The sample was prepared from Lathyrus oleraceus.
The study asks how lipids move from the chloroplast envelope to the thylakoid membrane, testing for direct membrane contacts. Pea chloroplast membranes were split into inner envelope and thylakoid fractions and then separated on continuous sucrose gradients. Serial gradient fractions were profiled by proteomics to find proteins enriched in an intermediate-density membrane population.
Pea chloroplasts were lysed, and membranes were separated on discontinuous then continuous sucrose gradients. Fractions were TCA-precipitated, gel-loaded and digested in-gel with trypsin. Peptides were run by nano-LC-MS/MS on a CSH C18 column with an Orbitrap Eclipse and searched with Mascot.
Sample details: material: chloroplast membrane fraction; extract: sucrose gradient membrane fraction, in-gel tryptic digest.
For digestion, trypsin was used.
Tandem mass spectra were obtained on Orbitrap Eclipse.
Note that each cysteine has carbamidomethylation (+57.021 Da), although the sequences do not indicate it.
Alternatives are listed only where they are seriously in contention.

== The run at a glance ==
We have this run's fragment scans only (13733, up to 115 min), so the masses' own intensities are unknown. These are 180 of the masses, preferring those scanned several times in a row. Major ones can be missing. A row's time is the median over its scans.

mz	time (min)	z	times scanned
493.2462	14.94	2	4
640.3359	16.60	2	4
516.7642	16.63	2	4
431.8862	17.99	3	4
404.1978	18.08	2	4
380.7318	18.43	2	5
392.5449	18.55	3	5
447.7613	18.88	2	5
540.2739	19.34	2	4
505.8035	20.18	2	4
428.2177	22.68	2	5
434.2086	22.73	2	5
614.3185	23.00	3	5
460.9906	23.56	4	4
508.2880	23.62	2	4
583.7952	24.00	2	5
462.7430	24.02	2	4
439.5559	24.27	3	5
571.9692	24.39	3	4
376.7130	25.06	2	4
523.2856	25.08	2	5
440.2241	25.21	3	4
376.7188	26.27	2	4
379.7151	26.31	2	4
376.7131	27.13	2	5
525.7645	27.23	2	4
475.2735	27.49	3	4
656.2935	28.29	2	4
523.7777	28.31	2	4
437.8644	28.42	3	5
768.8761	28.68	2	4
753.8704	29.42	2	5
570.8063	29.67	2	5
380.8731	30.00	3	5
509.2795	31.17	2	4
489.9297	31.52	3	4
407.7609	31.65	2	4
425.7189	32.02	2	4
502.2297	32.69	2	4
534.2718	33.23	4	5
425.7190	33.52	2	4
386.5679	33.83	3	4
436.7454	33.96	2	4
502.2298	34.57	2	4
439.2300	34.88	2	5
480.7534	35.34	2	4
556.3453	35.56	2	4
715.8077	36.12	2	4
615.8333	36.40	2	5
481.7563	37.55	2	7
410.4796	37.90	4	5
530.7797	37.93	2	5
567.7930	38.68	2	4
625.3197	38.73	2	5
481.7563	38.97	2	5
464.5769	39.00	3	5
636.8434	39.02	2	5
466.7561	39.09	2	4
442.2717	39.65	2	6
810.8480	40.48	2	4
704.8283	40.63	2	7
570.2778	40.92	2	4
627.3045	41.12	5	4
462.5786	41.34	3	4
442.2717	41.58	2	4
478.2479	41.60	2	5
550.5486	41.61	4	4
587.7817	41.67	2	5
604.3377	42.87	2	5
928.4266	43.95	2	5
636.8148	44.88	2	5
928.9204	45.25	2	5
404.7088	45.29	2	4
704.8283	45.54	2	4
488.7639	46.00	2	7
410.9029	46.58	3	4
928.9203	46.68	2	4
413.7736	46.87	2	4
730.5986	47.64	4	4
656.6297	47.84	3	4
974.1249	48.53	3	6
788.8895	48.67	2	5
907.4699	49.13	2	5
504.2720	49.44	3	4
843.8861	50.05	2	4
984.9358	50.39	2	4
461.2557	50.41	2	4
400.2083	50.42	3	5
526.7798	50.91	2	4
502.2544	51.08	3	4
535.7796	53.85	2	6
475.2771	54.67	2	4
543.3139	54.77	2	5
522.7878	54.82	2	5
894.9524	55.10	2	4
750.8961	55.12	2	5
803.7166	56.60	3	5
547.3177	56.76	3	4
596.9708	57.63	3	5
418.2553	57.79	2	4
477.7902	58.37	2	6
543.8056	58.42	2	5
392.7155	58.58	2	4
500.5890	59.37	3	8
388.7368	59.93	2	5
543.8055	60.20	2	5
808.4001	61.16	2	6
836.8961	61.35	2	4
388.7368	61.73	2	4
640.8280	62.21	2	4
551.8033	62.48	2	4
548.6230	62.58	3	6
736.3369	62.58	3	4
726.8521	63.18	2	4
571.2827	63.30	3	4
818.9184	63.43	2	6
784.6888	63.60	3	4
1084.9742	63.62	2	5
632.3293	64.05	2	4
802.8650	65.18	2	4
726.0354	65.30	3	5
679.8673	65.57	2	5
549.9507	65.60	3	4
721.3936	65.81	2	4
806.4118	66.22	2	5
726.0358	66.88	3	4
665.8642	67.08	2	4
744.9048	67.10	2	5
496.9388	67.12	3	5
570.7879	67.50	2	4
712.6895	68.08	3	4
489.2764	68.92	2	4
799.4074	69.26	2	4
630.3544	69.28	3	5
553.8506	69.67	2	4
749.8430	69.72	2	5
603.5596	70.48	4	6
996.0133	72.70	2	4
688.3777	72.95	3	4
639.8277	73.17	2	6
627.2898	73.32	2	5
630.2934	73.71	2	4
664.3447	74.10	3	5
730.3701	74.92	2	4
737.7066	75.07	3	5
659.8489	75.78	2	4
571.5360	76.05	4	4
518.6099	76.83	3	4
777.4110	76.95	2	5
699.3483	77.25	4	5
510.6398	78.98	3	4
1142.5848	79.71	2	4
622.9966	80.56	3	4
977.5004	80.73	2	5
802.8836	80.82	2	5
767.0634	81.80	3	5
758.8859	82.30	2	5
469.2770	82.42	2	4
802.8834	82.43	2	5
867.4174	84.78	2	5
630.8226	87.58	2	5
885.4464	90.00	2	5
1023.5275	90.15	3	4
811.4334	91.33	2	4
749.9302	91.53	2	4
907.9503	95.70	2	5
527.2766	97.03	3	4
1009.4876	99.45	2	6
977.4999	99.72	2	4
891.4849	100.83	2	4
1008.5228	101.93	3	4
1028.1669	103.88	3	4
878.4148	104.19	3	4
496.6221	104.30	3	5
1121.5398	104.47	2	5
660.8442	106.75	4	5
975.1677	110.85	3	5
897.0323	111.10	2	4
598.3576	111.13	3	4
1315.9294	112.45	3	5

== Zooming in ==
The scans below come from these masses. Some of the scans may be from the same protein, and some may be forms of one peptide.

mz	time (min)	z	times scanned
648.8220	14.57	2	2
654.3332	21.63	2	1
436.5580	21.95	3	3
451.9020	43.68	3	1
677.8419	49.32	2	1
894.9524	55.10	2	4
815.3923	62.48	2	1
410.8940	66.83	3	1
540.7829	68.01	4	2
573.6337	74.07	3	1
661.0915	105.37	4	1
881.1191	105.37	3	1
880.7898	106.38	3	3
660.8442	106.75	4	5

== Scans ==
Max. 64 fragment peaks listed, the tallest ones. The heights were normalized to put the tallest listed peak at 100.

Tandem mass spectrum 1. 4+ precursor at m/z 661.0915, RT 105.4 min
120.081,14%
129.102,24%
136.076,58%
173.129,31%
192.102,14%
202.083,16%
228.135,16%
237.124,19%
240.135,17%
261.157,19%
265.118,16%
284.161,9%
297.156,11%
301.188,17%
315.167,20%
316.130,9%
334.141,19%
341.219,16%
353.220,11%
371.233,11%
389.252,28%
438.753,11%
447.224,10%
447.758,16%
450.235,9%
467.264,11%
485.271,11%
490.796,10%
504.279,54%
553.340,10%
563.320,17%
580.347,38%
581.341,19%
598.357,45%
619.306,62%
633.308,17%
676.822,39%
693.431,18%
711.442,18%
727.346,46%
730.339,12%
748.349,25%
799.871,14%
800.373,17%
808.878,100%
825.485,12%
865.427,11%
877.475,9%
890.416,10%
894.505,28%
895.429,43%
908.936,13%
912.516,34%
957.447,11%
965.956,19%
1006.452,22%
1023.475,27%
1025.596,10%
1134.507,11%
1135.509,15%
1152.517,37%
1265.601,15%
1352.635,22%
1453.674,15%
Assignments: y2 +NK 261.157, y3 +K 389.252, y4 +D 504.279, y5 +N[Deamidated] 619.306, y6 +E 748.349, y8 +QF 1023.475, y9 +E 1152.517, y10 +L 1265.601, y10^2 633.308, y11 +S 1352.635, y11^2 676.822, y12 +T 1453.674, y12^2 727.346, y13^2 +Y 808.878, y14^2 +I 865.427, y15^2 +S 908.936, y16^2 +N 965.956, b3 +EKL 371.233, b4 +N 485.271, b5 +L 598.357, b6 +I 711.442, b7 +N 825.485, b8 +S 912.516, b9 +I 1025.596, y1-H2O 129.102, y6-H2O 730.339, y8-NH3 1006.452, y9-H2O 1134.507, y13-H2O^2 799.871, y16-NH3^2 957.447, b2-H2O 240.135, b3-H2O 353.220, b4-H2O 467.264, b5-H2O 580.347, b6-H2O 693.431, b8-H2O 894.505, b8-H2O^2 447.758, int(NS) 202.083, int(LN) 228.135, int(YT-CO) 237.124, int(YT) 265.118, int(INS-H2O) 297.156, int(INS) 315.167, int(LNL) 341.219, imm(F) 120.081, imm(Y) 136.076, y13-H2O^2 13C 800.373, y9-H2O 13C 1135.509
First choice: EKLNLINSIYTSLEQFEN[Deamidated]DKNK
ID confidence: 99%

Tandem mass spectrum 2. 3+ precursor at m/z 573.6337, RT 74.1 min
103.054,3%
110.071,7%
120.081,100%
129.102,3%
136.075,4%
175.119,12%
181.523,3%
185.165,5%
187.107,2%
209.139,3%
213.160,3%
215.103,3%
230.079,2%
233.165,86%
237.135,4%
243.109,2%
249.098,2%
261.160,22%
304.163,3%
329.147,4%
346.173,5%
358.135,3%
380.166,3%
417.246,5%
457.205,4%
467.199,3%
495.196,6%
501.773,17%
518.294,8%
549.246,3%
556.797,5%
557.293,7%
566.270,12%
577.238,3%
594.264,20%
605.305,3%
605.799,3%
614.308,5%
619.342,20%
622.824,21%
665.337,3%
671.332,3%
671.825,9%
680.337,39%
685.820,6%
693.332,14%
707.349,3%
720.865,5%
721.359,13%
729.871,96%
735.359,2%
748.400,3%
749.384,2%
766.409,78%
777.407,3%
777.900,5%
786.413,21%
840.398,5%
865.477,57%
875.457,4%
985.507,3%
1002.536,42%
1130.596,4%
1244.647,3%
Assignments: y1 +R 175.119, y2 +E 304.163, y3 +L 417.246, y4 +T 518.294, y5 +T 619.342, y6 +F 766.409, y7 +V 865.477, y8 +H 1002.536, y8^2 501.773, y9 +Q 1130.596, y10 +N 1244.647, y10^2 622.824, y11^2 +D 680.337, y12^2 +V 729.871, y13^2 +L 786.413, b2 +FL 261.160, y6-H2O 748.400, y6-NH3 749.384, y8-NH3 985.507, y9-H2O^2 556.797, y9-NH3^2 557.293, y10-NH3^2 614.308, y11-H2O^2 671.332, y11-NH3^2 671.825, y12-H2O^2 720.865, y12-NH3^2 721.359, y13-H2O^2 777.407, y13-NH3^2 777.900, a2 233.165, int(LV-CO) 185.165, int(VD-CO) 187.107, int(HV-CO) 209.139, int(LV) 213.160, int(VD) 215.103, int(DN) 230.079, int(HV) 237.135, int(NQ) 243.109, int(VDN) 329.147, int(DNQ) 358.135, int(NQH) 380.166, int(VDNQ) 457.205, int(DNQH) 495.196, imm(H) 110.071, imm(F) 120.081
First choice: FLVDNQHVFTTLER
ID confidence: 99%

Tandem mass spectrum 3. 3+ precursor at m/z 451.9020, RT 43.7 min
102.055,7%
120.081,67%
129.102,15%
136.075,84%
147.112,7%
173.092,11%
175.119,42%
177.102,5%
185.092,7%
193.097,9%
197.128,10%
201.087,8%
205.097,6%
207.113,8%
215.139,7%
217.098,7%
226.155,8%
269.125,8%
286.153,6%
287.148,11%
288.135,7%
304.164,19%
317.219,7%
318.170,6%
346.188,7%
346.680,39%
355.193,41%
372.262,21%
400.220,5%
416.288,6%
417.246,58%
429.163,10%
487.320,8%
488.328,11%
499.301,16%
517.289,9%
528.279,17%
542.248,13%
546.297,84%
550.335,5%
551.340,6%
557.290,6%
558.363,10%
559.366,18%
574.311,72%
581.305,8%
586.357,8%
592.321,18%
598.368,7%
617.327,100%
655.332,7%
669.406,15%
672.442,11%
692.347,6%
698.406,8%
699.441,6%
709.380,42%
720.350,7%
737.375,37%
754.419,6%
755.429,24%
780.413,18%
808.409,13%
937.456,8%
Assignments: y1 +R 175.119, y2 +E 304.164, y3 +I 417.246, y5 +AE 617.327, b4 517.289, b5 +G 574.311, b6 +Y 737.375, b7 +A 808.409, b8 +E 937.456, y2-H2O 286.153, y3-NH3 400.220, y4-H2O 528.279, b2-NH3 287.148, b5-NH3 557.290, b6-NH3 720.350, a6 709.380, a7 780.413, int(AE-CO) 173.092, int(AE) 201.087, imm(E) 102.055, imm(F) 120.081, imm(Y) 136.075
First choice: FRVNGYAEIER
ID confidence: 99%
Probable second peptide in the scan: IPDSEIIVDPKK (3+), giving y1 147.112, y3 372.262, b5 542.248, y5 586.357, b6 655.332, y6 699.441

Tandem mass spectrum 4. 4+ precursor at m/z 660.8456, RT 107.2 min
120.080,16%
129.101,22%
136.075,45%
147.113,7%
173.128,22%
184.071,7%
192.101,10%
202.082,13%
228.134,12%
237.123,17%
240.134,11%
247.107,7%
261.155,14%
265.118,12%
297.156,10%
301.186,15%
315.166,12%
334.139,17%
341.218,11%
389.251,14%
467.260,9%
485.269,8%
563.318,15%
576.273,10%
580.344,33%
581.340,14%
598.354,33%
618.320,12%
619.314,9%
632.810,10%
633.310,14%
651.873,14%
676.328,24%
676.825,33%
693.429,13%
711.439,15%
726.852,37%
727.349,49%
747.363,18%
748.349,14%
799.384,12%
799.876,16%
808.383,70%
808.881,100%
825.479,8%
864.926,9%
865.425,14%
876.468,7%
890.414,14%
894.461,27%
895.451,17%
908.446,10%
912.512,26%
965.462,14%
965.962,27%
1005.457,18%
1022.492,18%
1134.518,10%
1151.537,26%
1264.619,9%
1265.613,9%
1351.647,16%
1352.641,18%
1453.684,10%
Against scan 1, this peptide measures about 0.98 Da lighter. The peaks in common include scan 1's b4, b5, b6, b7, b8, y2 and y3. Shifted by that mass: that scan's y5 to 618.320, y6 to 747.363, y8 to 1022.492, y9 to 1151.537, y10 to 1264.619.
Assignments: y1 +K 147.113, y2 +N 261.155, y3 +K 389.251, y5 +ND 618.320, y6 +E 747.363, y8 +QF 1022.492, y9 +E 1151.537, y9^2 576.273, y10 +L 1264.619, y10^2 632.810, y11 +S 1351.647, y11^2 676.328, y12^2 +T 726.852, y13^2 +Y 808.383, y14^2 +I 864.926, y15^2 +S 908.446, y16^2 +N 965.462, b4 485.269, b5 +L 598.354, b6 +I 711.439, b7 +N 825.479, b8 +S 912.512, y1-H2O 129.101, y8-NH3 1005.457, y13-H2O^2 799.384, y13-NH3^2 799.876, b2-H2O 240.134, b4-H2O 467.260, b5-H2O 580.344, b6-H2O 693.429, int(NS-H2O) 184.071, int(NS) 202.082, int(LN) 228.134, int(YT-CO) 237.123, int(YT-H2O) 247.107, int(YT) 265.118, int(INS-H2O) 297.156, int(INS) 315.166, int(LNL) 341.218, imm(F) 120.080, imm(Y) 136.075, y10^2 13C 633.310, y11^2 13C 676.825, y12^2 13C 727.349, y13^2 13C 808.881, y14^2 13C 865.425, y16^2 13C 965.962, y10 13C 1265.613, y11 13C 1352.641
First choice: EKLNLINSIYTSLEQFENDKNK
ID confidence: 99%

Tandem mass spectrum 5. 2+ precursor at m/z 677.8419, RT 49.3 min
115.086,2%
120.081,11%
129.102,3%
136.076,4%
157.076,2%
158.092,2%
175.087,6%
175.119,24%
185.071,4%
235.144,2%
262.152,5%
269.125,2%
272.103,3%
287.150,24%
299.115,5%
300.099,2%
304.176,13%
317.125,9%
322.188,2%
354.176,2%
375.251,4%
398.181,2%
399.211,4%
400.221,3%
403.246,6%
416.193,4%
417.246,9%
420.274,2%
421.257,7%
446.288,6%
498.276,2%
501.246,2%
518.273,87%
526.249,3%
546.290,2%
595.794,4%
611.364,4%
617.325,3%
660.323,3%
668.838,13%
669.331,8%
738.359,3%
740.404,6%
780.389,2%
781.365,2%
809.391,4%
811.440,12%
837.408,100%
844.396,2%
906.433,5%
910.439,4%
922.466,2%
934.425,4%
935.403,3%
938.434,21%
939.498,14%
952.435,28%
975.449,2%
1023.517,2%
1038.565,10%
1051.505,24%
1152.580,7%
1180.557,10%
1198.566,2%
Relative to scan 3, this peptide measures about 0.99 Da heavier. The peaks in common include that scan's y1, y3 and y5. Moved by the same mass: scan 3's b4 to 518.273, b6 to 738.359, b7 to 809.391, b8 to 938.434.
Assignments: y1 +R 175.119, y3 +IE 417.246, y4 +E 546.290, y5 +A 617.325, y6 +Y 780.389, y7 +G 837.408, y8 +N[Deamidated] 952.435, y9^2 +V 526.249, b2 +FR 304.176, b3 +V 403.246, b4 +N[Deamidated] 518.273, b6 +GY 738.359, b7 +A 809.391, b8 +E 938.434, b9 +I 1051.505, b10 +E 1180.557, y1-NH3 158.092, y3-NH3 400.221, y8-H2O 934.425, y8-NH3 935.403, y10-NH3^2 595.794, b2-NH3 287.150, b4-NH3 501.246, a3 375.251, a8 910.439, prec-H2O^2 668.838, prec-NH3^2 669.331, imm(F) 120.081, imm(Y) 136.076
First choice: FRVN[Deamidated]GYAEIER
ID confidence: 99%

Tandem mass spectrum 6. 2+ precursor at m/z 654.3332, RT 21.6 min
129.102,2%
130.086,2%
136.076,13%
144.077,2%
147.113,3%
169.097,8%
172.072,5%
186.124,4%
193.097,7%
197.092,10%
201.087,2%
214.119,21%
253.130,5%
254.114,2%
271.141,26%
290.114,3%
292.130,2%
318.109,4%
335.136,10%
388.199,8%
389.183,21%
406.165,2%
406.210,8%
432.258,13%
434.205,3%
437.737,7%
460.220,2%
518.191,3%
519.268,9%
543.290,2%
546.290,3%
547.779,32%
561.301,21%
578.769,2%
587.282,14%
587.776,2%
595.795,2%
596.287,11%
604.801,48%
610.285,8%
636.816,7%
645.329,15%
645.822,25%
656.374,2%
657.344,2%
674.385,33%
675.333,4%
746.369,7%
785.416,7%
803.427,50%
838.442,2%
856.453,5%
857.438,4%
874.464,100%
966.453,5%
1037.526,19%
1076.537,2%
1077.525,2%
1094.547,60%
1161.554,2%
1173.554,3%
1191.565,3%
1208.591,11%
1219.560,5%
Assignments: y1 +K 147.113, y3 +RE 432.258, y4 +E 561.301, y5 +I 674.385, y6 +E 803.427, y7 +A 874.464, y7^2 437.737, y8 +Y 1037.526, y8^2 519.268, y9 +G 1094.547, y9^2 547.779, y10 +N 1208.591, y10^2 604.801, b2 +VN 214.119, b3 +G 271.141, b4 +Y 434.205, b10 1161.554, y1-H2O 129.102, y1-NH3 130.086, y4-H2O 543.290, y5-H2O 656.374, y6-H2O 785.416, y7-H2O 856.453, y7-NH3 857.438, y9-H2O 1076.537, y9-NH3 1077.525, y10-NH3 1191.565, y10-H2O^2 595.795, y10-NH3^2 596.287, b2-NH3 197.092, b3-H2O 253.130, b3-NH3 254.114, a2 186.124, a4 406.210, prec-H2O^2 645.329, prec-NH3^2 645.822, int(NG-CO) 144.077, int(NG) 172.072, int(AE) 201.087, int(GYA) 292.130, int(NGY) 335.136, imm(Y) 136.076
First choice: VNGYAEIEREK
ID confidence: 99%

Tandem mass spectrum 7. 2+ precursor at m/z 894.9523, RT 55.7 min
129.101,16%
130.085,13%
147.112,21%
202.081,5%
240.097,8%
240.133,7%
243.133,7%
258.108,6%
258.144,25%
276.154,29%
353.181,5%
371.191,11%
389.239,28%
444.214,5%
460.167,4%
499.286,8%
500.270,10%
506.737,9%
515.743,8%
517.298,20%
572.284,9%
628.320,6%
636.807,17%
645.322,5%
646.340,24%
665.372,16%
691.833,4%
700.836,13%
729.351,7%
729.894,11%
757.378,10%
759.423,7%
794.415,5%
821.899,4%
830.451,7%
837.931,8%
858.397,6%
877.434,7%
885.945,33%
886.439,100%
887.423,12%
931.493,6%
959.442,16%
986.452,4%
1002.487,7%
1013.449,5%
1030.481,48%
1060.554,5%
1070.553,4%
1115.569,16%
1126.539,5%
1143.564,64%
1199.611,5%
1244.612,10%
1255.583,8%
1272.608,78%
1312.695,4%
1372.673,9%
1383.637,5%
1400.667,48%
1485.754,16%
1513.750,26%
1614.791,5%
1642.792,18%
Assignments: y1 +K 147.112, y2 +E 276.154, y3 +L 389.239, y4 +Q 517.298, y5 +E 646.340, y6 +I 759.423, y9 +ETA 1060.554, y11^2 +LR 665.372, y12^2 +E 729.894, y13^2 +E 794.415, y14^2 +S 837.931, b2 +NS 202.081, b4 +EE 460.167, b6 +LR 729.351, b7 +E 858.397, b8 +T 959.442, b9 +A 1030.481, b9^2 515.743, b10 +I 1143.564, b10^2 572.284, b11 +E 1272.608, b11^2 636.807, b12 +Q 1400.667, b12^2 700.836, b13 +L 1513.750, b13^2 757.378, b14 +E 1642.792, b14^2 821.899, y1-H2O 129.101, y1-NH3 130.085, y2-H2O 258.144, y4-H2O 499.286, y4-NH3 500.270, b9-NH3 1013.449, b9-H2O^2 506.737, b10-NH3 1126.539, b11-NH3 1255.583, b12-NH3 1383.637, b12-H2O^2 691.833, a9 1002.487, a10 1115.569, a11 1244.612, a12 1372.673, a13 1485.754, a14 1614.791, prec-H2O^2 885.945, prec-NH3^2 886.439, int(EQ-H2O) 240.097, int(EL) 243.133, int(EQ) 258.108, int(IEQ-H2O) 353.181, int(IEQ) 371.191
First choice: NSEELRETAIEQLEK
ID confidence: 99%

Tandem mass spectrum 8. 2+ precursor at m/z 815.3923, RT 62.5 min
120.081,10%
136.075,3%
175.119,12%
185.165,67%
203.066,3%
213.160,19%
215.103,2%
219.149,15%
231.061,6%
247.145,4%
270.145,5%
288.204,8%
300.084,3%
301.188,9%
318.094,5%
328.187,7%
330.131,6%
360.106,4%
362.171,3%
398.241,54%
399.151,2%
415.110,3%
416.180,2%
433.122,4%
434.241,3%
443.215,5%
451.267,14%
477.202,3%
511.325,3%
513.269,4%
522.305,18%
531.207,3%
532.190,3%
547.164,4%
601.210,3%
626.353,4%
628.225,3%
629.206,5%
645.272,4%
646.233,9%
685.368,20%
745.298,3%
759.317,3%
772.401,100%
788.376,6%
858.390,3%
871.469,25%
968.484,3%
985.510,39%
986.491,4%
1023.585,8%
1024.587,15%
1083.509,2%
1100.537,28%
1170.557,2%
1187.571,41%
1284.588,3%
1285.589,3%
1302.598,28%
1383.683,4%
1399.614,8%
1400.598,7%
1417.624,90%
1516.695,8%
Assignments: y1 +R 175.119, y2 +L 288.204, y3 +Y 451.267, y4 +A 522.305, y5 +Y 685.368, y6 +S 772.401, y7 +V 871.469, y8 +N 985.510, y9 +D 1100.537, y10 +S 1187.571, y11 +D 1302.598, y12 +D 1417.624, y13 +V 1516.695, b2 +IV 213.160, b3 +D 328.187, b4 +D 443.215, b6 +SD 645.272, b7 +N 759.317, b8 +V 858.390, y3-NH3 434.241, y8-NH3 968.484, y9-NH3 1083.509, y11-H2O 1284.588, y12-H2O 1399.614, y12-NH3 1400.598, a2 185.165, int(DS) 203.066, int(VD) 215.103, int(DD) 231.061, int(DDS-H2O) 300.084, int(DDS) 318.094, int(VDD) 330.131, int(SDNV) 416.180, int(DDSD) 433.122, imm(Y) 136.075, y11-H2O 13C 1285.589
First choice: IVDDSDNVSYAYLR
ID confidence: 99%
Probable second peptide in the scan: FVDDEPTTGGVIPPGK (2+), giving b2 247.145, y3 301.188, b3 362.171, y4 398.241, b4 477.202, y5 511.325, y11 1023.585

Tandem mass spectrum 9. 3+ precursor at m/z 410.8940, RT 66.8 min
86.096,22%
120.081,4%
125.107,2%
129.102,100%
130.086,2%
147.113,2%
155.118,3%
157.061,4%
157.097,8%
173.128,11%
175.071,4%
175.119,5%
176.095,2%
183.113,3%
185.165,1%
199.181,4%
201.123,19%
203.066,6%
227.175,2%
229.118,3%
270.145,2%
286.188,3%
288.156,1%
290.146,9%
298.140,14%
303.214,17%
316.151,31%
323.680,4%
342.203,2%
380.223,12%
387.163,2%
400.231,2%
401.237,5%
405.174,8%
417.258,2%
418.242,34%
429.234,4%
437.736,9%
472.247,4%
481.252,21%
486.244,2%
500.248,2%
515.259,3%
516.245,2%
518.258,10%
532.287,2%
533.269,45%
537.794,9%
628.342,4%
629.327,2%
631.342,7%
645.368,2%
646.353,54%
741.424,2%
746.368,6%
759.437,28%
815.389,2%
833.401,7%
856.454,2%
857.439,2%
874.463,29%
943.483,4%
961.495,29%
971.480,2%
Assignments: y1 +K 147.113, y2 +R 303.214, y3 +N[Deamidated] 418.242, y4 +D 533.269, y5 +L 646.353, y5^2 323.680, y6 +L 759.437, y6^2 380.223, y7 +D 874.463, y7^2 437.736, y8 +S 961.495, y8^2 481.252, y9^2 +L 537.794, b2 +GV 157.097, y1-NH3 130.086, y2-NH3 286.188, y3-H2O 400.231, y4-H2O 515.259, y4-NH3 516.245, y5-H2O 628.342, y5-NH3 629.327, y6-H2O 741.424, y7-H2O 856.454, y7-NH3 857.439, y8-H2O 943.483, a2 129.102, int(LS-CO) 173.128, int(SD-CO) 175.071, int(LS-H2O) 183.113, int(LL-CO) 199.181, int(LS) 201.123, int(SD) 203.066, int(LL) 227.175, int(DL) 229.118, int(LSD-H2O) 298.140, int(LSD) 316.151, int(DLL) 342.203, int(DN[Deamidated]R) 387.163, int(LSDL) 429.234, int(LDN[Deamidated]R) 500.248, imm(L/I) 86.096
First choice: GVLSDLLDN[Deamidated]RK
ID confidence: 99%

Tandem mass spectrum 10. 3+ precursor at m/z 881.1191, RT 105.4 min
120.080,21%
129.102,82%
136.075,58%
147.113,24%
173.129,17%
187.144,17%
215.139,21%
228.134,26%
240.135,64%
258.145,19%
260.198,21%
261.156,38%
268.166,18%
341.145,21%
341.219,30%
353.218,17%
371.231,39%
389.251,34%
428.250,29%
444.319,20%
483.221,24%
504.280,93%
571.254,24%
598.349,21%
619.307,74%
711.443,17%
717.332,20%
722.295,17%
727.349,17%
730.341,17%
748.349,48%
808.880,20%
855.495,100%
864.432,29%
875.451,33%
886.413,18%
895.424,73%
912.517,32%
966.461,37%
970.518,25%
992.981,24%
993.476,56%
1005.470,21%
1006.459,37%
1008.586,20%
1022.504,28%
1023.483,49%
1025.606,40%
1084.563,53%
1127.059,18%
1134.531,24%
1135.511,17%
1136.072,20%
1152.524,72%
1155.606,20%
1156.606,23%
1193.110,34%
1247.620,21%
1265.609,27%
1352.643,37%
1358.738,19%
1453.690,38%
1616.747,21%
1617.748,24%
Same neutral mass as scan 1, in a different charge state and at about the same time. The peaks in common include scan 1's y6, y8, y9, y10, y11, y12, y12^2 and y13^2.
Assignments: y1 +K 147.113, y2 +N 261.156, y3 +K 389.251, y4 +D 504.280, y5 +N[Deamidated] 619.307, y6 +E 748.349, y7 +F 895.424, y8 +Q 1023.483, y9 +E 1152.524, y10 +L 1265.609, y11 +S 1352.643, y12 +T 1453.690, y12^2 727.349, y13 +Y 1616.747, y13^2 808.880, y17^2 1022.504, y19^2 +NL 1136.072, b2 +EK 258.145, b3 +L 371.231, b6 +NLI 711.443, b8 +NS 912.517, b9 +I 1025.606, b19^2 1127.059, y1-H2O 129.102, y6-H2O 730.341, y8-H2O 1005.470, y8-NH3 1006.459, y9-NH3 1135.511, b2-H2O 240.135, b3-H2O 353.218, b9-NH3 1008.586, b12-H2O 1358.738, prec-NH3^3 875.451, int(LN) 228.134, int(LNL) 341.219, int(LINS) 428.250, imm(F) 120.080, imm(Y) 136.075, y13 13C 1617.748
First choice: EKLNLINSIYTSLEQFEN[Deamidated]DKNK
ID confidence: 99%

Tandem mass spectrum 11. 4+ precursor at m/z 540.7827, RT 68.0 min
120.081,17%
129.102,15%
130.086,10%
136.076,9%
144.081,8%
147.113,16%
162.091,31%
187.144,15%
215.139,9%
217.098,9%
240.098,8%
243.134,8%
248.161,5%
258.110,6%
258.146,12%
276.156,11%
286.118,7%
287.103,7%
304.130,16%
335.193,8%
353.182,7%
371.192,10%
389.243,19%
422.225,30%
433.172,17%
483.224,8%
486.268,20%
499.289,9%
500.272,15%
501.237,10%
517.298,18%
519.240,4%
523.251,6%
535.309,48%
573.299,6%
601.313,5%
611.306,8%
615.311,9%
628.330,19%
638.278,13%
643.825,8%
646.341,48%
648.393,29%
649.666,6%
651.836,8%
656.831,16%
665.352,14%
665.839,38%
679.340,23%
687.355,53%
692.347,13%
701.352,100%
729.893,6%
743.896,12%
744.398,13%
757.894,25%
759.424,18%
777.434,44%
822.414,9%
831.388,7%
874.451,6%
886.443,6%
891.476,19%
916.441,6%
Against scan 7, this peptide measures about 371.21 Da heavier. The peaks in common include that scan's y1, y2, y3, y4, y5, y6 and y12^2. Moved by the same mass, divided by the ion's charge: that scan's b2 to 573.299 (b5 here), b4 to 831.388 (b7 here), b9^2 to 701.352 (b12^2 here), b10^2 to 757.894 (b13^2 here), b11^2 to 822.414 (b14^2 here).
Assignments: y1 +K 147.113, y2 +E 276.156, y3 +L 389.243, y4 +Q 517.298, y5 +E 646.341, y6 +I 759.424, y12^2 729.893, b2 +TI 215.139, b4 +RN[Deamidated] 486.268, b5 +S 573.299, b7 +EE 831.388, b10^2 +LRE 615.311, b11^2 +T 665.839, b12^2 +A 701.352, b13^2 +I 757.894, b14^2 +E 822.414, b15^2 +Q 886.443, y1-H2O 129.102, y1-NH3 130.086, y2-H2O 258.146, y4-H2O 499.289, y4-NH3 500.272, y5-H2O 628.330, b11-H2O^2 656.831, b12-H2O^2 692.347, a2 187.144, int(EQ-H2O) 240.098, int(EL) 243.134, int(EQ) 258.110, int(IEQ-H2O) 353.182, int(IEQ) 371.192
First choice: TIRN[Deamidated]SEELRETAIEQLEK
ID confidence: 98%

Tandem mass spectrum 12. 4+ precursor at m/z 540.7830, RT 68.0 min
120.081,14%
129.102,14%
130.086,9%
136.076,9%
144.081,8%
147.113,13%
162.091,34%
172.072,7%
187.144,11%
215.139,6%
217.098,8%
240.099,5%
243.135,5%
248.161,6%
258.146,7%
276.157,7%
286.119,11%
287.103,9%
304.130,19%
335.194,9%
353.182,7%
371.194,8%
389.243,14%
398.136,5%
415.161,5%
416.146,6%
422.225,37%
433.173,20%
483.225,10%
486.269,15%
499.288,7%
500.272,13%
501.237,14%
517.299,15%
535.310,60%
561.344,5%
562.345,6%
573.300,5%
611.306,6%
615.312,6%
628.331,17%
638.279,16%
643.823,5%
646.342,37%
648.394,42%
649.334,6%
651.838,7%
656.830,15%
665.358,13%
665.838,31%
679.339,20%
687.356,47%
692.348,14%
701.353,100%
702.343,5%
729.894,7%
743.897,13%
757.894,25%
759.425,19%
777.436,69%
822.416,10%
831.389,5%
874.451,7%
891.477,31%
Same precursor as scan 11 and at about the same time. Recurring here: that scan's b14^2, y1, y2, y3, y4, y5, y6 and y12^2.
Assignments: y1 +K 147.113, y2 +E 276.157, y3 +L 389.243, y4 +Q 517.299, y5 +E 646.342, y6 +I 759.425, y12^2 729.894, y16^3 649.334, b2 +TI 215.139, b4 +RN[Deamidated] 486.269, b5 +S 573.300, b6 +E 702.343, b7 +E 831.389, b10^2 +LRE 615.312, b11^2 +T 665.838, b12^2 +A 701.353, b13^2 +I 757.894, b14^2 +E 822.416, y1-H2O 129.102, y1-NH3 130.086, y2-H2O 258.146, y4-H2O 499.288, y4-NH3 500.272, y5-H2O 628.331, b11-H2O^2 656.830, b12-H2O^2 692.348, a2 187.144, int(EL) 243.135, int(IEQ-H2O) 353.182, int(IEQ) 371.194
First choice: TIRN[Deamidated]SEELRETAIEQLEK
ID confidence: 98%

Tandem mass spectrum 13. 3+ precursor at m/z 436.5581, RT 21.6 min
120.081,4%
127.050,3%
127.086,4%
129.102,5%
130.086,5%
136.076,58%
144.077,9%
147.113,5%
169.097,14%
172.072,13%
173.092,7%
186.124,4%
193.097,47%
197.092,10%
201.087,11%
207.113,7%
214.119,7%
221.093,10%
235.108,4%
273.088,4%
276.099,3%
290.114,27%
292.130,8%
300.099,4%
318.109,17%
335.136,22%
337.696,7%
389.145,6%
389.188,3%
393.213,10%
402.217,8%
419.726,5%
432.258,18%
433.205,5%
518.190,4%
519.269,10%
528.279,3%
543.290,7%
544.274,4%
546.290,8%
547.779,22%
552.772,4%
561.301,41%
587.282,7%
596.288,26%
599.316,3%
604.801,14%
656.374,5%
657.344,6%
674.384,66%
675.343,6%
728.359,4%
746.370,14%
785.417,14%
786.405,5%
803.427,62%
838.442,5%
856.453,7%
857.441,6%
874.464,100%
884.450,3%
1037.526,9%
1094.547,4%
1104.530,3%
Same neutral mass as scan 6, at another charge and at about the same time. Recurring here: that scan's y5, y6, y7, y8, y8^2, y9, y9^2 and y10^2.
Assignments: y1 +K 147.113, y3 +RE 432.258, y4 +E 561.301, y5 +I 674.384, y5^2 337.696, y6 +E 803.427, y6^2 402.217, y7 +A 874.464, y8 +Y 1037.526, y8^2 519.269, y9 +G 1094.547, y9^2 547.779, y10^2 +N 604.801, b2 +VN 214.119, y1-H2O 129.102, y1-NH3 130.086, y4-H2O 543.290, y4-NH3 544.274, y5-H2O 656.374, y6-H2O 785.417, y6-NH3 786.405, y6-H2O^2 393.213, y7-H2O 856.453, y7-NH3 857.441, y10-NH3^2 596.288, b2-NH3 197.092, a2 186.124, int(NG-CO) 144.077, int(NG) 172.072, int(AE-CO) 173.092, int(GY-CO) 193.097, int(AE) 201.087, int(YA-CO) 207.113, int(GY) 221.093, int(YA) 235.108, int(GYA) 292.130, int(NGY) 335.136, int(EIER) 528.279, imm(Y) 136.076
First choice: VNGYAEIEREK
ID confidence: 99%

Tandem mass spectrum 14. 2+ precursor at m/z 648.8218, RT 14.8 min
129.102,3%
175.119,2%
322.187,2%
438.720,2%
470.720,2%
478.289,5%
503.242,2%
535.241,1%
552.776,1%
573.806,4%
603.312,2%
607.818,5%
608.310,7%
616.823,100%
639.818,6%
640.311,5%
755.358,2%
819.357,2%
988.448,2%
Assignments: y1 +R 175.119, y2 +F 322.187, y3 +R 478.289, y7^2 470.720, y8^2 +E 535.241, b7 819.357, y7-CH4SO^2 438.720, y8-CH4SO^2 503.242, b7-CH4SO 755.358, prec-CH4SO^2 616.823, prec-H2O^2 639.818, prec-NH3^2 640.311
First choice: KVEM[Oxidation]EADRFR
ID confidence: 99%

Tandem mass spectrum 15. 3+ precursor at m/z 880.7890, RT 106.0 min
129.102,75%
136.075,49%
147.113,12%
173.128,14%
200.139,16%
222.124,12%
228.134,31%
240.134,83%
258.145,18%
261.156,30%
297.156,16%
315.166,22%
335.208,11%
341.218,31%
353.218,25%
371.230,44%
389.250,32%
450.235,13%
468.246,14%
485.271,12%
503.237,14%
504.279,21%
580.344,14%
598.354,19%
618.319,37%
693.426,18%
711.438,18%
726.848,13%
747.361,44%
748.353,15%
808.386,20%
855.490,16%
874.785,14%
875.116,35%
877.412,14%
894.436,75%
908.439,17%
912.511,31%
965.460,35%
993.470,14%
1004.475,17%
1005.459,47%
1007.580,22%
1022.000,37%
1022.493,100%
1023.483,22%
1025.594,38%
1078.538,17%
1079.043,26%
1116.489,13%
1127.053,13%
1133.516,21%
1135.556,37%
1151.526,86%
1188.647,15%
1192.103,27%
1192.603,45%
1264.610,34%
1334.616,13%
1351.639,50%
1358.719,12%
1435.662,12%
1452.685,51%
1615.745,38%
Same neutral mass as scan 4, at another charge. The peaks in common include that scan's y8, y9, y10, y11, y12^2, y13^2, y15^2 and y16^2.
Assignments: y1 +K 147.113, y2 +N 261.156, y3 +K 389.250, y4 +D 504.279, y5 +N 618.319, y6 +E 747.361, y7 +F 894.436, y8 +Q 1022.493, y9 +E 1151.526, y10 +L 1264.610, y11 +S 1351.639, y12 +T 1452.685, y12^2 726.848, y13 +Y 1615.745, y13^2 808.386, y15^2 +SI 908.439, y16^2 +N 965.460, y17^2 +I 1022.000, y18^2 +L 1078.538, y19^2 +N 1135.556, y20^2 +L 1192.103, b2 +EK 258.145, b3 +L 371.230, b4 +N 485.271, b5 +L 598.354, b6 +I 711.438, b8 +NS 912.511, b9 +I 1025.594, b10 +Y 1188.647, y1-H2O 129.102, y7-NH3 877.412, y8-H2O 1004.475, y8-NH3 1005.459, y8-NH3^2 503.237, y9-H2O 1133.516, y11-NH3 1334.616, y12-NH3 1435.662, y19-NH3^2 1127.053, b2-H2O 240.134, b3-H2O 353.218, b4-NH3 468.246, b5-H2O 580.344, b6-H2O 693.426, b9-H2O 1007.580, b12-H2O 1358.719, prec-H2O^3 874.785, prec-NH3^3 875.116, int(LN-CO) 200.139, int(LN) 228.134, int(INS-H2O) 297.156, int(INS) 315.166, int(LNL) 341.218, imm(Y) 136.075, y18^2 13C 1079.043, y20^2 13C 1192.603
First choice: EKLNLINSIYTSLEQFENDKNK
ID confidence: 99%

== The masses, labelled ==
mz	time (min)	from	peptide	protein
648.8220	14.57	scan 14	KVEM[Oxidation]EADRFR	atpF
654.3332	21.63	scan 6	VNGYAEIEREK	atpF
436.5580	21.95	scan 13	VNGYAEIEREK	atpF
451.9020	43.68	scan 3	FRVNGYAEIER	atpF
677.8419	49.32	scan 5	FRVN[Deamidated]GYAEIER	atpF
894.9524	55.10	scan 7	NSEELRETAIEQLEK	atpF
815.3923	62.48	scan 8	IVDDSDNVSYAYLR	Inactive heme oxygenase 2 (A0A9D4W1Y8)
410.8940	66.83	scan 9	GVLSDLLDN[Deamidated]RK	atpF
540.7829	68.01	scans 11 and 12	TIRN[Deamidated]SEELRETAIEQLEK	atpF
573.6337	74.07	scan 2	FLVDNQHVFTTLER	Inactive heme oxygenase 2 (A0A9D4W1Y8)
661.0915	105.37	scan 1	EKLNLINSIYTSLEQFEN[Deamidated]DKNK	atpF
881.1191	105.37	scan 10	EKLNLINSIYTSLEQFEN[Deamidated]DKNK	atpF
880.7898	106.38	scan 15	EKLNLINSIYTSLEQFENDKNK	atpF
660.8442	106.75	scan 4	EKLNLINSIYTSLEQFENDKNK	atpF

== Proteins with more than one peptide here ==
- Scans 1, 3, 4, 5, 6, 7, 9, 10, 11, 12, 13, 14 and 15: 7 peptides of ATP synthase subunit b, chloroplastic (atpF, P08214). These scans cover residues 36-46, 52-69 and 76-116 of its 172 residues.
- Scans 2 and 8: 2 peptides of Inactive heme oxygenase 2 (KIW84_060302, A0A9D4W1Y8). These scans cover residues 124-151 of its 287 residues.